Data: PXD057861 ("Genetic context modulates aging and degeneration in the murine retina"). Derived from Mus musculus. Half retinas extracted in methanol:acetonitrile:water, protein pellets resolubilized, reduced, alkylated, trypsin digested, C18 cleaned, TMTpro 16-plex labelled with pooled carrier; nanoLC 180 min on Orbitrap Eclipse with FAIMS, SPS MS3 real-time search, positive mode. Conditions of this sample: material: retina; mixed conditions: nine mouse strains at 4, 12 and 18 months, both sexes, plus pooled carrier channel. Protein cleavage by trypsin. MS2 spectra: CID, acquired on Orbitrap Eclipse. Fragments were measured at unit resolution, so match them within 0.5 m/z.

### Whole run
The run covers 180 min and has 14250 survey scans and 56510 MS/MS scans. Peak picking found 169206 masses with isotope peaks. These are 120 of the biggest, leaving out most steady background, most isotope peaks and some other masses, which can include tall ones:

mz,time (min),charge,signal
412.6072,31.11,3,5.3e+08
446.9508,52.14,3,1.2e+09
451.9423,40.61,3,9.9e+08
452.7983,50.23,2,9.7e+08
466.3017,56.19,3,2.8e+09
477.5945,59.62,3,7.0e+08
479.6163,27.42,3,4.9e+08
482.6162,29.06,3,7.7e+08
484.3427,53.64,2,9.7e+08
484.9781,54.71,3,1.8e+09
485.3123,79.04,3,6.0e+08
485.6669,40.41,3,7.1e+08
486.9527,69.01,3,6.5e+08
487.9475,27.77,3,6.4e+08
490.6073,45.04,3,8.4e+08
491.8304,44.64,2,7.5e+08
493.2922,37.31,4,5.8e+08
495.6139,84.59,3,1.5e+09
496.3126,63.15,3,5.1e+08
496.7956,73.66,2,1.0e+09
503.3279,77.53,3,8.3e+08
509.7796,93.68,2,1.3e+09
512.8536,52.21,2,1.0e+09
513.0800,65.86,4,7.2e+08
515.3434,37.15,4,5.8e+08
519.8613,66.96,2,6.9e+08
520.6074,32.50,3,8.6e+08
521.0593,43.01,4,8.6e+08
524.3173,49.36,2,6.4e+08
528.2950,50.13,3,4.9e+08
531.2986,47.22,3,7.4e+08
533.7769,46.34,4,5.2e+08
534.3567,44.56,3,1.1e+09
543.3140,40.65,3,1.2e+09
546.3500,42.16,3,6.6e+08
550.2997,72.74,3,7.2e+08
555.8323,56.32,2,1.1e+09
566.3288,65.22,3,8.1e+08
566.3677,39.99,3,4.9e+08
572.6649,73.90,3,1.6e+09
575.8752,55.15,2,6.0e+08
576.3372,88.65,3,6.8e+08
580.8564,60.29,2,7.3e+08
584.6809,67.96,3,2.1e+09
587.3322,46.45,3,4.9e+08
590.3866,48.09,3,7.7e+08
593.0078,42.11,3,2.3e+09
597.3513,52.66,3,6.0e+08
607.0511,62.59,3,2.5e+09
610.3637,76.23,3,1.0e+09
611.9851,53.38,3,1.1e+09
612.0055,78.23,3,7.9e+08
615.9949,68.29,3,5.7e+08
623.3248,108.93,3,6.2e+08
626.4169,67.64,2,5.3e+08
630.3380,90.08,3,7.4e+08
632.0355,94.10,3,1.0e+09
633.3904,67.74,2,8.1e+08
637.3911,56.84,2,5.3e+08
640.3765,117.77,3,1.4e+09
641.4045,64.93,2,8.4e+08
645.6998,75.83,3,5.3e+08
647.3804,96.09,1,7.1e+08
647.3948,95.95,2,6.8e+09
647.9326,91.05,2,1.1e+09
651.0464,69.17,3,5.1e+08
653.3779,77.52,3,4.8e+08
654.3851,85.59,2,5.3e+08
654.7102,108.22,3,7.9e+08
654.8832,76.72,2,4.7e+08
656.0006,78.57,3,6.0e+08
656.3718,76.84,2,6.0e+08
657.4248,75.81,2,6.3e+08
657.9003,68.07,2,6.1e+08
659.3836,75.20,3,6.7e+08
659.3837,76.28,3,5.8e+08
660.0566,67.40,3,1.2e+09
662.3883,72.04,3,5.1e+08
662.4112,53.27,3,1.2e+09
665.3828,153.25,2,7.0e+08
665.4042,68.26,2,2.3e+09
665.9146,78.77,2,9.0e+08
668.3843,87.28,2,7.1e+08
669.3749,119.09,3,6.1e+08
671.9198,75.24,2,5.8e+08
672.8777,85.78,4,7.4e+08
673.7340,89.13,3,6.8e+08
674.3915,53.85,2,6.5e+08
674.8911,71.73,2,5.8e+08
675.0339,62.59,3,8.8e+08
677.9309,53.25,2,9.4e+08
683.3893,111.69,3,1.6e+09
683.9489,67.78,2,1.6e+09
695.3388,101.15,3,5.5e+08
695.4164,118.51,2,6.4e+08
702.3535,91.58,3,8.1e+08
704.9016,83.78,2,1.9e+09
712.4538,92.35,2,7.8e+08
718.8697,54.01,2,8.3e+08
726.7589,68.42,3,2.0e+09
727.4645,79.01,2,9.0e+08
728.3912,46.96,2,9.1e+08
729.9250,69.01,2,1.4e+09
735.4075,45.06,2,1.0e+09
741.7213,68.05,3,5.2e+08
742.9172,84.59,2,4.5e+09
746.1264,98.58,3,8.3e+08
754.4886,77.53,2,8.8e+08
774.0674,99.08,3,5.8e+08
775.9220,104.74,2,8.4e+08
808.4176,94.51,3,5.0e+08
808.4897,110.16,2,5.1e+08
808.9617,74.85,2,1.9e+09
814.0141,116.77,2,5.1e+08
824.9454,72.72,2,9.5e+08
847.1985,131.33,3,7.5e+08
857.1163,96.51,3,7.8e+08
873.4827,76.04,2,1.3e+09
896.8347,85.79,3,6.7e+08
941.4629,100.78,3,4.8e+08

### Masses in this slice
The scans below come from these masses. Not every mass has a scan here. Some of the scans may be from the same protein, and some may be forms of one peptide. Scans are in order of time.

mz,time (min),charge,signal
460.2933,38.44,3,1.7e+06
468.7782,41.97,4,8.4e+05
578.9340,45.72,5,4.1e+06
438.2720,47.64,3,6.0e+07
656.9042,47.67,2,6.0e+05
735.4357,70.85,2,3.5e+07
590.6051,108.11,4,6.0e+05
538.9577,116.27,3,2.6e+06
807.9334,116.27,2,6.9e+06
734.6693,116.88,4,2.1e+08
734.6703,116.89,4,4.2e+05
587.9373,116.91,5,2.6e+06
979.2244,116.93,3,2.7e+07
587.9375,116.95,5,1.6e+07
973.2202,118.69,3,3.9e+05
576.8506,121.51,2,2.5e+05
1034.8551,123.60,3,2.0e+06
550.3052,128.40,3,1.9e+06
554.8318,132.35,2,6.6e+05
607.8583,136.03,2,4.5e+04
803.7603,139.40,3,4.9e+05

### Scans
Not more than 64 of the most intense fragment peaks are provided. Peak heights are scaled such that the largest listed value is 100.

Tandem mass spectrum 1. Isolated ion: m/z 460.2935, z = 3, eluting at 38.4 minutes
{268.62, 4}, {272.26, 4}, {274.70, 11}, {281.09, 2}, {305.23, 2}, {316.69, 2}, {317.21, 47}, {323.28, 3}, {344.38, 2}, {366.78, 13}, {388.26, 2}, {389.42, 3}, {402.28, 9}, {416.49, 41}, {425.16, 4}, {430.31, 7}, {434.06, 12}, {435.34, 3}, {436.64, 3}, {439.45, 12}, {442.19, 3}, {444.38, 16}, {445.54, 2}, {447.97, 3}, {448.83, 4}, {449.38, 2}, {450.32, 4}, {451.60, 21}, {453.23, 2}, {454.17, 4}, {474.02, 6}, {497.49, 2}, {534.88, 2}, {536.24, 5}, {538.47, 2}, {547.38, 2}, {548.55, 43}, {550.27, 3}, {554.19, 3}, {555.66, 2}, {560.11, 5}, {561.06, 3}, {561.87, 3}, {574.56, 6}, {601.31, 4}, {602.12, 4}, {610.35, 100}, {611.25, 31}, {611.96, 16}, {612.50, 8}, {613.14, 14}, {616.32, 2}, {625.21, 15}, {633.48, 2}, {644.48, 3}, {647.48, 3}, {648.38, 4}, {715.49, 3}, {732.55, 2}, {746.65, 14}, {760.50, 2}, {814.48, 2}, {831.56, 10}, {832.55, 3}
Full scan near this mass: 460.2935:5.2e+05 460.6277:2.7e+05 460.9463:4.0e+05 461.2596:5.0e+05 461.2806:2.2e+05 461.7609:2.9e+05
Fragment matches: b2^2+ 274.70, b4^2+ 366.78, y5^2+ 416.49, y1 451.60, b2 548.55, y3 647.48, b4 732.55, y5 831.56, y5 M+1 832.55
Putative IDs:
  (tmtpro)-RSPSPVK(tmtpro)	probable

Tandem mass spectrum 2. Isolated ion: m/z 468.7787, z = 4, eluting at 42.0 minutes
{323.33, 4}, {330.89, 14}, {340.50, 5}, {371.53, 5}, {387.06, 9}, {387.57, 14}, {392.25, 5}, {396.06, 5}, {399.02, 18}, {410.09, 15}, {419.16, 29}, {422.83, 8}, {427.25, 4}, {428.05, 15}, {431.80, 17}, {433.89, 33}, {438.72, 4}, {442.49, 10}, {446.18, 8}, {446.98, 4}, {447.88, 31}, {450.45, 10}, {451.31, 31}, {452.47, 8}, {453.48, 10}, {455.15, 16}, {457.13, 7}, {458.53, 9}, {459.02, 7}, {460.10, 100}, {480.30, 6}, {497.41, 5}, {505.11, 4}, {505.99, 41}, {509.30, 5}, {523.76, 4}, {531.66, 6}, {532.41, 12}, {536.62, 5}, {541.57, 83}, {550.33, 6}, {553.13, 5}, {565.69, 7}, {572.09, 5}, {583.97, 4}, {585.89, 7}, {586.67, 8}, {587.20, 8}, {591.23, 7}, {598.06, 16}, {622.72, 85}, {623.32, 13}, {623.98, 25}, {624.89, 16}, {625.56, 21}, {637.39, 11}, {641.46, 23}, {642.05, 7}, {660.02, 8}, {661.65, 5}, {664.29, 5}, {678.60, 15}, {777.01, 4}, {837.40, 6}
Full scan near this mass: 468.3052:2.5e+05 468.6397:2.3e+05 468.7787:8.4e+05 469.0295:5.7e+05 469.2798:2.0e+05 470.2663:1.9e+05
Fragment matches: y4^2+ or y8^3+ 399.02, y9^3+ 428.05, b6^2+ 431.80, y1 451.31, y1 M+1 452.47, y6^2+ 505.99, y7^2+ 541.57, b3 591.23, y8^2+ 598.06, y9^2+ or y3-18 641.46
Putative IDs:
  (tmtpro)-TGQSLATLHAHK(tmtpro)	confident

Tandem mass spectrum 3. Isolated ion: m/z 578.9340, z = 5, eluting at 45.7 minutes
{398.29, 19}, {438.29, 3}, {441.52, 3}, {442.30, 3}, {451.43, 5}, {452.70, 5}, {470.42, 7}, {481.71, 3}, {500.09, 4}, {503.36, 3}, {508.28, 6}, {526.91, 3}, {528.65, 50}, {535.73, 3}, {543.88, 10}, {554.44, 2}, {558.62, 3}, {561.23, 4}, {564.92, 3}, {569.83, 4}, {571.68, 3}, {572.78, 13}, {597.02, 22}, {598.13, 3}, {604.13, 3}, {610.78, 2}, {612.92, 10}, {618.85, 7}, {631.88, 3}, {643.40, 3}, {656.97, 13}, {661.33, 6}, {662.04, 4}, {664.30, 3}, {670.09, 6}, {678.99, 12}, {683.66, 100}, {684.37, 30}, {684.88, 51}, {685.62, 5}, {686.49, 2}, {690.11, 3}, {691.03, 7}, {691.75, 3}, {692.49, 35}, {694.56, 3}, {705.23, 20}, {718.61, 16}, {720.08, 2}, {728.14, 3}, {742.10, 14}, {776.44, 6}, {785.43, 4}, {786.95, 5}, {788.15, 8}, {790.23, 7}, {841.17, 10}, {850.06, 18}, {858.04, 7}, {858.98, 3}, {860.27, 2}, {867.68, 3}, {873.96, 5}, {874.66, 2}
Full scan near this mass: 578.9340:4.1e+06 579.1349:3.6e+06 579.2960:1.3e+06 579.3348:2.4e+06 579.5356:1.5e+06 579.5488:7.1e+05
Fragment matches: y1 451.43, y4^2+ 528.65, b4^2+ 572.78, y5^2+ 597.02, b11^3+ 612.92, b6^2+ 656.97, b7-18^2+ 683.66, b7^2+ 692.49, y7^2+ 705.23, b8^2+ 742.10, b10-18^2+ 841.17, b10^2+ 850.06
Putative IDs:
  (tmtpro)-DK(tmtpro)YEPAAVSEHGDK(tmtpro)K(tmtpro)	confident

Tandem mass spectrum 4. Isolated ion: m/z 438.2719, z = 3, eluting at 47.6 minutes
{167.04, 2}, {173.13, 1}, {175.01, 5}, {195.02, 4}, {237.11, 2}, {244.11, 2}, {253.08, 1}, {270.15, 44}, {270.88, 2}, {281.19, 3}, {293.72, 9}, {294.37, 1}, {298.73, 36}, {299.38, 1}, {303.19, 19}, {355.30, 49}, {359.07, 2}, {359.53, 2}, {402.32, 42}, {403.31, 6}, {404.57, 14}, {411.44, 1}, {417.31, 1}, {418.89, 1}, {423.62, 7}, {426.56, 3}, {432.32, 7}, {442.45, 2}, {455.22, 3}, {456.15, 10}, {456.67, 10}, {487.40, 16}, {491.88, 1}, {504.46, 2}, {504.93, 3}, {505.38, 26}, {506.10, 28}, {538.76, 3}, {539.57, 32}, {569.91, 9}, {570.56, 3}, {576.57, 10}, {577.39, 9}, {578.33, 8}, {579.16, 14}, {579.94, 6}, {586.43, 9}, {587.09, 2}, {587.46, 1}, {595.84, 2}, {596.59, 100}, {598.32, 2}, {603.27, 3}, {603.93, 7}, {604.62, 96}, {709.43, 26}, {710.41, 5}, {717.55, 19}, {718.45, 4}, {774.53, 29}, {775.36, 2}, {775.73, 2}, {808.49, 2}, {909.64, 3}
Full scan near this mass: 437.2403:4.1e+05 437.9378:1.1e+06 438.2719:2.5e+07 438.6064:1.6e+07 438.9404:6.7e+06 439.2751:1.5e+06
Fragment matches: y4^2+ 270.15, y5^2+ 298.73, y2 303.19, y6^2+ 355.30, b4^2+ 359.53, y3 402.32, y3 M+1 403.31, y8^2+ 455.22, b6^2+ 456.15, b2-18 487.40, b2 505.38, b7^2+ 506.10, b8^2+ 569.91, b3-18 586.43, b3 604.62, y6 709.43, y6 M+1 710.41, b4 717.55, b4 M+1 718.45, b5 774.53, b5 M+1 775.36, y7 808.49, y8 909.64
Putative IDs:
  (tmtpro)-VTVLGHVQR	confident

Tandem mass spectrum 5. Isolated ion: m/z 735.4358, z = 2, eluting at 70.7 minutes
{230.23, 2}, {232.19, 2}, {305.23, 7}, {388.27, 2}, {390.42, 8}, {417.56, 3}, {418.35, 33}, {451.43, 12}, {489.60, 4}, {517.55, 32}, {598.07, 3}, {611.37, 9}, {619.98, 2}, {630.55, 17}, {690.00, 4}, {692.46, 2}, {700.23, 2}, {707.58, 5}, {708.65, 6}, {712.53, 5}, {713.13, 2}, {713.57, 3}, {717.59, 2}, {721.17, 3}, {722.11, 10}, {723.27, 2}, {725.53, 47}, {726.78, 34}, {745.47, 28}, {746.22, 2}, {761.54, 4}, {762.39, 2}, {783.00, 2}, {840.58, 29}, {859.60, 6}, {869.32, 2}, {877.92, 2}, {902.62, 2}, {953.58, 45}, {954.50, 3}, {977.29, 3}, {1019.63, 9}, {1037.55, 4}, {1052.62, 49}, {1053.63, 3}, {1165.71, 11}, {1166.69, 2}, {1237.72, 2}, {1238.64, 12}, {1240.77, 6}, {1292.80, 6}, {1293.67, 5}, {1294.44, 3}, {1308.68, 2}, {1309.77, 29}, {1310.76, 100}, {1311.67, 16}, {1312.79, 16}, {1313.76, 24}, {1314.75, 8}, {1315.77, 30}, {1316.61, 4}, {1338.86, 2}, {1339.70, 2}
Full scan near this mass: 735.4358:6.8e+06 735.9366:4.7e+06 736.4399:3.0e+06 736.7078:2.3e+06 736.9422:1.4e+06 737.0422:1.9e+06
Fragment matches: a1 390.42, b1 418.35, y1 451.43, b2 517.55, y2 611.37, b3 630.55, a4 717.59, y3 725.53, precursor-18^2+ 726.78, b4 745.47, y4 840.58, b5 859.60, y5 953.58, y5 M+1 954.50, b6 1019.63, y6 1052.62, y6 M+1 1053.63
Putative IDs:
  (tmtpro)-LVLDNC(cam)K(tmtpro)	confident

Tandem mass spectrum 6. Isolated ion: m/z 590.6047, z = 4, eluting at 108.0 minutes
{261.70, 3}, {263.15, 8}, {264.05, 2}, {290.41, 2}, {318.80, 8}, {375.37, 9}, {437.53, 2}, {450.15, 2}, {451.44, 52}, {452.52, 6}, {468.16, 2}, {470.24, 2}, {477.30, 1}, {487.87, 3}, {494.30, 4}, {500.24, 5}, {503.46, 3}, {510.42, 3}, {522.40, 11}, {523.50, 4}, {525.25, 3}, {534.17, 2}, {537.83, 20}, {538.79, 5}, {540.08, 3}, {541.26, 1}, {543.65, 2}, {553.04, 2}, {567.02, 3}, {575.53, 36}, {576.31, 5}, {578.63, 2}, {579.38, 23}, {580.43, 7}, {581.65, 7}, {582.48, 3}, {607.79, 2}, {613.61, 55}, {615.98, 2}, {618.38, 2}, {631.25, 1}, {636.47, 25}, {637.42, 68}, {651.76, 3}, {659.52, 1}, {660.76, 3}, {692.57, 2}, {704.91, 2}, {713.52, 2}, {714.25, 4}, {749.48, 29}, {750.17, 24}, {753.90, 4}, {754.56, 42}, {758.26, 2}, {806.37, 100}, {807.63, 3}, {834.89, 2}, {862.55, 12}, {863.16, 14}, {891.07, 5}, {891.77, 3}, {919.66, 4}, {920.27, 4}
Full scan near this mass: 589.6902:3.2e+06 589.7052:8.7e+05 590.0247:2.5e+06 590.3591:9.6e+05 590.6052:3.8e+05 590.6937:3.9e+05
Fragment matches: no assignments
Putative IDs: not identified

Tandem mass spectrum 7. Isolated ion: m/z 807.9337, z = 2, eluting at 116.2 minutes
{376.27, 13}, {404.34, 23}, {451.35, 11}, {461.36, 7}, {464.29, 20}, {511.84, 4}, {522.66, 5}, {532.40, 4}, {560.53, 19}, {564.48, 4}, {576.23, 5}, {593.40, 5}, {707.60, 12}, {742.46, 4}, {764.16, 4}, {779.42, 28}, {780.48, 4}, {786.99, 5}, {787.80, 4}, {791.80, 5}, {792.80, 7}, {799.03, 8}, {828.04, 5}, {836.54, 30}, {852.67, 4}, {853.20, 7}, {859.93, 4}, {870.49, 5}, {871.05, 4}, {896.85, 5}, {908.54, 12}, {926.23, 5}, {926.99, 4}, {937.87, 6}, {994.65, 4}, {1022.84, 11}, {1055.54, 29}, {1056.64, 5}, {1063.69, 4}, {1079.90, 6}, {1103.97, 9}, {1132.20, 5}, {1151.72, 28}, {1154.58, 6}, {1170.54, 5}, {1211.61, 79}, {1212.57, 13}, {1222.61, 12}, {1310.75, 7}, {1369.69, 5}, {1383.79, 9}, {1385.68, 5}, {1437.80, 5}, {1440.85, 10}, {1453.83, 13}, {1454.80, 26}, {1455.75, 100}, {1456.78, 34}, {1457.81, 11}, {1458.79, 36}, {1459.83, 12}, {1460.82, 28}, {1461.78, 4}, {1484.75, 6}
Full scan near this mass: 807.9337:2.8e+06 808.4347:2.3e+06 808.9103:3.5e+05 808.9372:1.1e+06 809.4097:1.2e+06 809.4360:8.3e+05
Fragment matches: y3-17 or a1 376.27, b1 404.34, b2 461.36, y4 464.29, a3 532.40, b3 560.53, y5 593.40, b4 707.60, y6 779.42, y6 M+1 780.48, precursor-18^2+ 799.03, b5 836.54, y7 908.54, a6 994.65, y8 1055.54, y8 M+1 1056.64, b7 1151.72, y9 1154.58, y10 1211.61, y10 M+1 1212.57, b8 1222.61, b9 1369.69, b10 1440.85
Putative IDs:
  (tmtpro)-VGVFEWEAFAR	confident

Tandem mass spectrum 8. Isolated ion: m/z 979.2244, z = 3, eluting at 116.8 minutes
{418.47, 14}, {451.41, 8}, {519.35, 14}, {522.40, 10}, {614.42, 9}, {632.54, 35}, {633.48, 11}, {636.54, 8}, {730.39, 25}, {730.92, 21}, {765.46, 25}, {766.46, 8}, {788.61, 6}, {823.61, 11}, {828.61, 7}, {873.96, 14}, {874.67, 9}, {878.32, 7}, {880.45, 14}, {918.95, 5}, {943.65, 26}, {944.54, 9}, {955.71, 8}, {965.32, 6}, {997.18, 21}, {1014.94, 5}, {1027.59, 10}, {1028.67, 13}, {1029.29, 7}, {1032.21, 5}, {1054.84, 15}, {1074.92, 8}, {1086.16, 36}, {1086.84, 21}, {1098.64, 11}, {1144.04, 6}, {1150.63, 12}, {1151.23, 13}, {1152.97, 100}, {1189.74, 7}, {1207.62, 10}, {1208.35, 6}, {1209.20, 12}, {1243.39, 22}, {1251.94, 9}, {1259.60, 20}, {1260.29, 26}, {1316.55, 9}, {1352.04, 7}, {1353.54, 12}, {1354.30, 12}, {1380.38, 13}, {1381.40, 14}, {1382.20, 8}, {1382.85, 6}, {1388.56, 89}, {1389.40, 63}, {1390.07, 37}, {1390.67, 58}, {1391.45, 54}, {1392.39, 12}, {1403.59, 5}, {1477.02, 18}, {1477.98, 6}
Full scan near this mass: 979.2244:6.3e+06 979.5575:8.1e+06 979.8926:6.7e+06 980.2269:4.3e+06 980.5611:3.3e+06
Fragment matches: b1 418.47, y1 451.41, b2 519.35, y2 522.40, b3-18 614.42, b3 632.54, b3 M+1 633.48, y3 636.54, y4 765.46, y4 M+1 766.46, y9^2+ 823.61, b5 828.61, y10^2+ 873.96, y5 880.45, b6 943.65, b6 M+1 944.54, y12^2+ 997.18, y6 1027.59, b13^2+ 1028.67, y13^2+ 1054.84, b14^2+ 1086.16, b15^2+ 1150.63, y15^2+ 1152.97, b8 1189.74, b16^2+ 1207.62, y16^2+ 1209.20, b17^2+ 1243.39, y17^2+ 1259.60, b11 1477.02, b11 M+1 1477.98
Putative IDs:
  (tmtpro)-ITLPVDFVTADK(tmtpro)FDENAK(tmtpro)	confident

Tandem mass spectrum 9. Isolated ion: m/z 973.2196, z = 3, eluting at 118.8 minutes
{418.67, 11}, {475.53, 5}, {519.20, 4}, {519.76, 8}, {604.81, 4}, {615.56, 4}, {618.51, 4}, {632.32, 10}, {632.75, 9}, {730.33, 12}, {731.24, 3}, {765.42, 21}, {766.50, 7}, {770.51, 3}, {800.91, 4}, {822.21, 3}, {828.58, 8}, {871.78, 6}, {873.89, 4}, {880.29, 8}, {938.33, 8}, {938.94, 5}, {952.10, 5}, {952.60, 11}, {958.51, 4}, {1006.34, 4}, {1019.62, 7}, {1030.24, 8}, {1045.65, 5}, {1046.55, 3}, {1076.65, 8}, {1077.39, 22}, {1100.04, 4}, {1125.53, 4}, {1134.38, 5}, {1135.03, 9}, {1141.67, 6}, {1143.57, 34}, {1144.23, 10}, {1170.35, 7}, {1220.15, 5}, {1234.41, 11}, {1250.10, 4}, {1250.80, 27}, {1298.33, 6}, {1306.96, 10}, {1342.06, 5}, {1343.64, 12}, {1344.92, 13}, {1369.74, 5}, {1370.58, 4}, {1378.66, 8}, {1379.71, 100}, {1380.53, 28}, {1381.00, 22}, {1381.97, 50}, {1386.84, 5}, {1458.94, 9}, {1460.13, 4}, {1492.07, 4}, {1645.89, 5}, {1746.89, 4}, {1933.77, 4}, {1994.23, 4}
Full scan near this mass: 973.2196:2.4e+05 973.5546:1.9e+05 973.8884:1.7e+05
Compared with scan 8, this peptide measures about 18.01 Da lighter. Recurring here: that scan's b3, b5 and y4. Moved by the same mass, divided by the ion's charge: that scan's b11 to 1458.94, b13^2+ to 1019.62, b14^2+ to 1077.39, b15^2+ to 1141.67, b17^2+ to 1234.41.
Fragment matches: y3-18 618.51, b3 632.32, b11^2+ or y7^2+ 730.33, y4 765.42, y4 M+1 766.50, b5 828.58, b13^2+ 1019.62, y13^2+ 1045.65, b14^2+ 1077.39, y15-18^2+ or y15-17^2+ 1135.03, b15^2+ 1141.67, y15^2+ 1143.57, b17^2+ 1234.41, y17^2+ 1250.80, b10 1343.64, b11 1458.94, b11 M+1 1460.13, y9 1645.89, y10 1746.89
Putative IDs:
  (tmtpro)-ITLPVD(-h2o)FVTADK(tmtpro)FDENAK(tmtpro)	likely

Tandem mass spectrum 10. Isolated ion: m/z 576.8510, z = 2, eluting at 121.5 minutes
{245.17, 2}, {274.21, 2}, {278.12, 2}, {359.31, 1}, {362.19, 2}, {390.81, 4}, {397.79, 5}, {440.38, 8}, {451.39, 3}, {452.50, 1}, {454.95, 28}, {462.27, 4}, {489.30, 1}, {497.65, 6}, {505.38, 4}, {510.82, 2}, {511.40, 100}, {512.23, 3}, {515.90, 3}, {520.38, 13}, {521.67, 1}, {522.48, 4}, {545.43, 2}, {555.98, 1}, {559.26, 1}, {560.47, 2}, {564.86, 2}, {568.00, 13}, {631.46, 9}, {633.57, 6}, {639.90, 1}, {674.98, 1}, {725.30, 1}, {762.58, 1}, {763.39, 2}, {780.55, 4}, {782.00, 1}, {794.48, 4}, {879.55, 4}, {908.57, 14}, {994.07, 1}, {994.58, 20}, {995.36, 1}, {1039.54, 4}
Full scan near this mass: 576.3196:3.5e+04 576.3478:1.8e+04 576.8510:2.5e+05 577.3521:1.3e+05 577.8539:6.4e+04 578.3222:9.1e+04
Fragment matches: y2 245.17, y3 359.31, y4-17 505.38, precursor-18^2+ 568.00, b4 631.46, b5 794.48, b6 908.57
Putative IDs:
  (tmtpro)-LAAAYNLL	probable

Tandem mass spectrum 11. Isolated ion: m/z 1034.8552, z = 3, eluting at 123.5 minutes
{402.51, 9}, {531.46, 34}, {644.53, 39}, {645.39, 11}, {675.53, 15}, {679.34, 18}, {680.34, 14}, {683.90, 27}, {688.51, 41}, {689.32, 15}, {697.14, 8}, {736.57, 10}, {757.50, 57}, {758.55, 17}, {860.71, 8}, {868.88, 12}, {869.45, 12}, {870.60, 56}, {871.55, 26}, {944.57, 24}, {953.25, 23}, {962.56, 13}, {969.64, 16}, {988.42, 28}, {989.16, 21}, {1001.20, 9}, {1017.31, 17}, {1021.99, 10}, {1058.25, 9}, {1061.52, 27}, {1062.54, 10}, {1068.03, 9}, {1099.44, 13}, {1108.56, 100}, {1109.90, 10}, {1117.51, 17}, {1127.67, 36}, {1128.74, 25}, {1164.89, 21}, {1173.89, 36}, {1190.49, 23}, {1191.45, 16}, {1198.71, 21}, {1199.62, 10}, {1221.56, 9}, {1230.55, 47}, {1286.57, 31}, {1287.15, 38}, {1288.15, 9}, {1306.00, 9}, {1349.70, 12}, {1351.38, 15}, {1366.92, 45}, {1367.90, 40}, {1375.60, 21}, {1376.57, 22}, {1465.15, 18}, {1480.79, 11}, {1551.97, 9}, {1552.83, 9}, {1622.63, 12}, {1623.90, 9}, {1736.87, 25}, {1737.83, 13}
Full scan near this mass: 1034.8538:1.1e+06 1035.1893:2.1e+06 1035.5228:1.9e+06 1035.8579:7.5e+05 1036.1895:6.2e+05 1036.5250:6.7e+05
Fragment matches: no assignments
Putative IDs: none found

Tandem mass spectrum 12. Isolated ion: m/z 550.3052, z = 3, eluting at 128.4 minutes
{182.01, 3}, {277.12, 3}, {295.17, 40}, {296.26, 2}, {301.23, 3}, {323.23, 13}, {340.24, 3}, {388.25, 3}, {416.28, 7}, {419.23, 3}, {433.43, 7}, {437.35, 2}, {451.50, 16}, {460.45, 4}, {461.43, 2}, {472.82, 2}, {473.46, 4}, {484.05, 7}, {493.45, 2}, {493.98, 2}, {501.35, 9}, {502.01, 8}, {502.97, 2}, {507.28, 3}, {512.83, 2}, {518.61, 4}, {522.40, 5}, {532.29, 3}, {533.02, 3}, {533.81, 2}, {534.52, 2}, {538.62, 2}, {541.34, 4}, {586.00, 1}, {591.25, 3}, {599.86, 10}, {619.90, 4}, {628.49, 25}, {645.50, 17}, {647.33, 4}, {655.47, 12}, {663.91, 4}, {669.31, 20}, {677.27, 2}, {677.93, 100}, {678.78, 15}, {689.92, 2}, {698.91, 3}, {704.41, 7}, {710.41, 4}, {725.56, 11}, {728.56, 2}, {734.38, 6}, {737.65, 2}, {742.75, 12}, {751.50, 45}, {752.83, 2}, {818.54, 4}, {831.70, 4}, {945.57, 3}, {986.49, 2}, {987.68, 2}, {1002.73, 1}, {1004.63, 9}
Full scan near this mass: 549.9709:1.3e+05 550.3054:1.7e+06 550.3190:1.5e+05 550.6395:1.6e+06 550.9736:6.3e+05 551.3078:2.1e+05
Fragment matches: y2 295.17, b1 433.43, y4 451.50, b6^2+ 502.01, b8^2+ or y11-18^2+ 599.86, b9^2+ or b3-17 628.49, b3 645.50, b10-18^2+ 669.31, b10^2+ 677.93, y7 704.41, b11-18^2+ 742.75, b11^2+ 751.50, y8 818.54, b4 831.70, b5 945.57, b6 1002.73, y9 1004.63
Putative IDs:
  (tmtpro)-QIVWNGPVGVFE	confident

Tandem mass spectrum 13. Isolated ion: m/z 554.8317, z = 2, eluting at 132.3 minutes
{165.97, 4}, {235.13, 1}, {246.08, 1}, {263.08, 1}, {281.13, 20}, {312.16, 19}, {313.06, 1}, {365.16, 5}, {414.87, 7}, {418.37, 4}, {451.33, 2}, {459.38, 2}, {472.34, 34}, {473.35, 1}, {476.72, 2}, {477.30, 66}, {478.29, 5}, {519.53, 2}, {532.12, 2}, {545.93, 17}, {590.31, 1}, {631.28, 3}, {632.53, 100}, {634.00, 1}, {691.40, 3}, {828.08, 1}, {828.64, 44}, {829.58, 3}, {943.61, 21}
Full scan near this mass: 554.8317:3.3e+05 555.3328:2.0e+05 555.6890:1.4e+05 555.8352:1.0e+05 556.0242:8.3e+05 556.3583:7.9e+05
Against scan 8, the neutral mass is about 1827.00 Da lighter. Recurring here: scan 8's b1, b2, b3, b5 and b6.
Fragment matches: y2 281.13, b1 418.37, y4 477.30, y4 M+1 478.29, b2 519.53, precursor-18^2+ 545.93, b3 632.53, y6 691.40, b5 828.64, b5 M+1 829.58, b6 943.61
Putative IDs:
  (tmtpro)-ITLPVDF	confident

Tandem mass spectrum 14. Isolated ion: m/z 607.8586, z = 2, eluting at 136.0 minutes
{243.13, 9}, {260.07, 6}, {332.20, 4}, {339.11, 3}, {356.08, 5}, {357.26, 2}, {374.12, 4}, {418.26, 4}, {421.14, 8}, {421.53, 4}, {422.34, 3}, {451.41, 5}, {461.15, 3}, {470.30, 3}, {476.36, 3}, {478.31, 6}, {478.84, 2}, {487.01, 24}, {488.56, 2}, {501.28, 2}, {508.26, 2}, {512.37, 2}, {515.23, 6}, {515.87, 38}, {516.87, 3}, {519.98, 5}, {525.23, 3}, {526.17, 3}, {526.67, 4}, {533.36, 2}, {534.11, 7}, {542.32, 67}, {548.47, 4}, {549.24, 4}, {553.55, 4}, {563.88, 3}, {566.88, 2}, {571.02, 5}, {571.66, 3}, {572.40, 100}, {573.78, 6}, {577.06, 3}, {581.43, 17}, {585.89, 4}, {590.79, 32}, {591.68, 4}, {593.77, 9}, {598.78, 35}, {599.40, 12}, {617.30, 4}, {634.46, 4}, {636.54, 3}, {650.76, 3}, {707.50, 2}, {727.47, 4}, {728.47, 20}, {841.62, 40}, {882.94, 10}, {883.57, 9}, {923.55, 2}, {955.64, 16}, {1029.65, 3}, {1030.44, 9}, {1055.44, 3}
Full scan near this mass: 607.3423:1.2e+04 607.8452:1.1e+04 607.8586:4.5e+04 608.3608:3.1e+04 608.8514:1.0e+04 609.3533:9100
Fragment matches: y2-17 243.13, b1 418.26, y4-17 470.30, b2 581.43, precursor-18^2+ 598.78, y5 634.46, b3 728.47, b4 841.62, b5 955.64
Putative IDs:
  (tmtpro)-LYFLNQL	confident

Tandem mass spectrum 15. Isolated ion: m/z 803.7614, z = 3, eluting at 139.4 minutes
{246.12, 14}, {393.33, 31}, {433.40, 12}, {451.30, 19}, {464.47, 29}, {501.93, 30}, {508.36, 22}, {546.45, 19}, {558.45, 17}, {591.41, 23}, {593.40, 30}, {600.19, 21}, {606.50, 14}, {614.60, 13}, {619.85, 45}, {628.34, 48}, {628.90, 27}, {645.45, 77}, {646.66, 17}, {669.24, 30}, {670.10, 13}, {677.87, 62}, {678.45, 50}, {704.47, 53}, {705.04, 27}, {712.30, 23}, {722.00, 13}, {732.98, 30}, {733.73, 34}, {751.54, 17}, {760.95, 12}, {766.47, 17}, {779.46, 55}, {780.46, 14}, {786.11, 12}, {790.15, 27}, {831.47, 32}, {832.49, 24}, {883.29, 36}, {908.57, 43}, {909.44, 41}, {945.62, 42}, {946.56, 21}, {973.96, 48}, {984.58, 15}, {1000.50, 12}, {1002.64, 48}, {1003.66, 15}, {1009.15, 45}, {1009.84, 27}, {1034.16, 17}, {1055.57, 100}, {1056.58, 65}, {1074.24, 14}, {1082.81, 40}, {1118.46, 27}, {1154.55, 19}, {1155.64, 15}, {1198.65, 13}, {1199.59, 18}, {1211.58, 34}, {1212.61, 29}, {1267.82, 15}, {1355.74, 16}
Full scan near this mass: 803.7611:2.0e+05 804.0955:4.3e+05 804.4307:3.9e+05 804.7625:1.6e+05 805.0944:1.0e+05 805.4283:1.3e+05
Compared with scan 12, this peptide measures about 760.37 Da heavier. Recurring here: that scan's b1, b3, b4, b5, b6, b10^2+ and b11^2+. Moved by the same mass: that scan's y2 to 1055.57 (y8 here), y4 to 1211.58 (y10 here).
Fragment matches: y2 246.12, y3 393.33, b1 433.40, y4 464.47, b2 546.45, y5 593.40, y10^2+ 606.50, b9^2+ 628.34, b3 645.45, b10^2+ 677.87, y12^2+ 704.47, y13^2+ 732.98, b11^2+ 751.54, y6 779.46, y6 M+1 780.46, y14^2+ 790.15, b4 831.47, y15^2+ 883.29, y7 908.57, b5 945.62, b5 M+1 946.56, b14^2+ 973.96, b6-18 984.58, b6 1002.64, b6 M+1 1003.66, b15^2+ 1009.15, y8 1055.57, y8 M+1 1056.58, b16^2+ 1082.81, b17^2+ 1118.46, y9 1154.55, y9 M+1 1155.64, b8 1198.65, y10 1211.58, y10 M+1 1212.61
Putative IDs:
  (tmtpro)-QIVWNGPVGVFEWEAFAR	confident

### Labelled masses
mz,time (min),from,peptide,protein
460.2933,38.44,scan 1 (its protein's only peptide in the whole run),(tmtpro)-RSPSPVK(tmtpro),Fgf5 (rests on one peptide)
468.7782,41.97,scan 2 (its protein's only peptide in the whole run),(tmtpro)-TGQSLATLHAHK(tmtpro),Wdr33 (rests on one peptide)
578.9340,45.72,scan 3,(tmtpro)-DK(tmtpro)YEPAAVSEHGDK(tmtpro)K(tmtpro),Atp1a1
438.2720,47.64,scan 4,(tmtpro)-VTVLGHVQR,Pfkl (or a close relative)
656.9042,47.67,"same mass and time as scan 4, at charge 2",(tmtpro)-VTVLGHVQR,Pfkl (or a close relative)
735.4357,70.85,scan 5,(tmtpro)-LVLDNC(cam)K(tmtpro),Anp32a (or a close relative)
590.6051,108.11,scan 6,unknown,-
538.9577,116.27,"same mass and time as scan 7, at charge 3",(tmtpro)-VGVFEWEAFAR,Pgk1
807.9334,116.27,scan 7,(tmtpro)-VGVFEWEAFAR,Pgk1
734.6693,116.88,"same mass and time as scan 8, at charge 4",(tmtpro)-ITLPVDFVTADK(tmtpro)FDENAK(tmtpro),Pgk1
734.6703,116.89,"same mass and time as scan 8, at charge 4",(tmtpro)-ITLPVDFVTADK(tmtpro)FDENAK(tmtpro),Pgk1
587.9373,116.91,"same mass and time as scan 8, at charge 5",(tmtpro)-ITLPVDFVTADK(tmtpro)FDENAK(tmtpro),Pgk1
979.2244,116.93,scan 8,(tmtpro)-ITLPVDFVTADK(tmtpro)FDENAK(tmtpro),Pgk1
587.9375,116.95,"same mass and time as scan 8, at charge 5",(tmtpro)-ITLPVDFVTADK(tmtpro)FDENAK(tmtpro),Pgk1
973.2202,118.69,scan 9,(tmtpro)-ITLPVD(-h2o)FVTADK(tmtpro)FDENAK(tmtpro) (uncertain),"Pgk1, if the peptide is right"
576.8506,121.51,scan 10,(tmtpro)-LAAAYNLL,Pfkl
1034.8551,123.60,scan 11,unknown,-
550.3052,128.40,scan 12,(tmtpro)-QIVWNGPVGVFE,Pgk1
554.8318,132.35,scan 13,(tmtpro)-ITLPVDF,Pgk1 (or a close relative)
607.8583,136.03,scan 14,(tmtpro)-LYFLNQL,Nat10
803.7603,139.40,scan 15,(tmtpro)-QIVWNGPVGVFEWEAFAR,Pgk1

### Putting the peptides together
- Scans 4 and 10: 2 peptides of ATP-dependent 6-phosphofructokinase, liver type (Pfkl, P12382). These scans cover residues 99-106 and 293-301 of its 780 residues. 1 of the peptides could also come from a close relative.
- Scans 7, 8, 12, 13 and 15: 5 peptides of Phosphoglycerate kinase 1 (Pgk1, P09411). These scans cover residues 280-297 and 333-350 of its 417 residues. 1 of the peptides could also come from a close relative. Scan 9 may belong here too.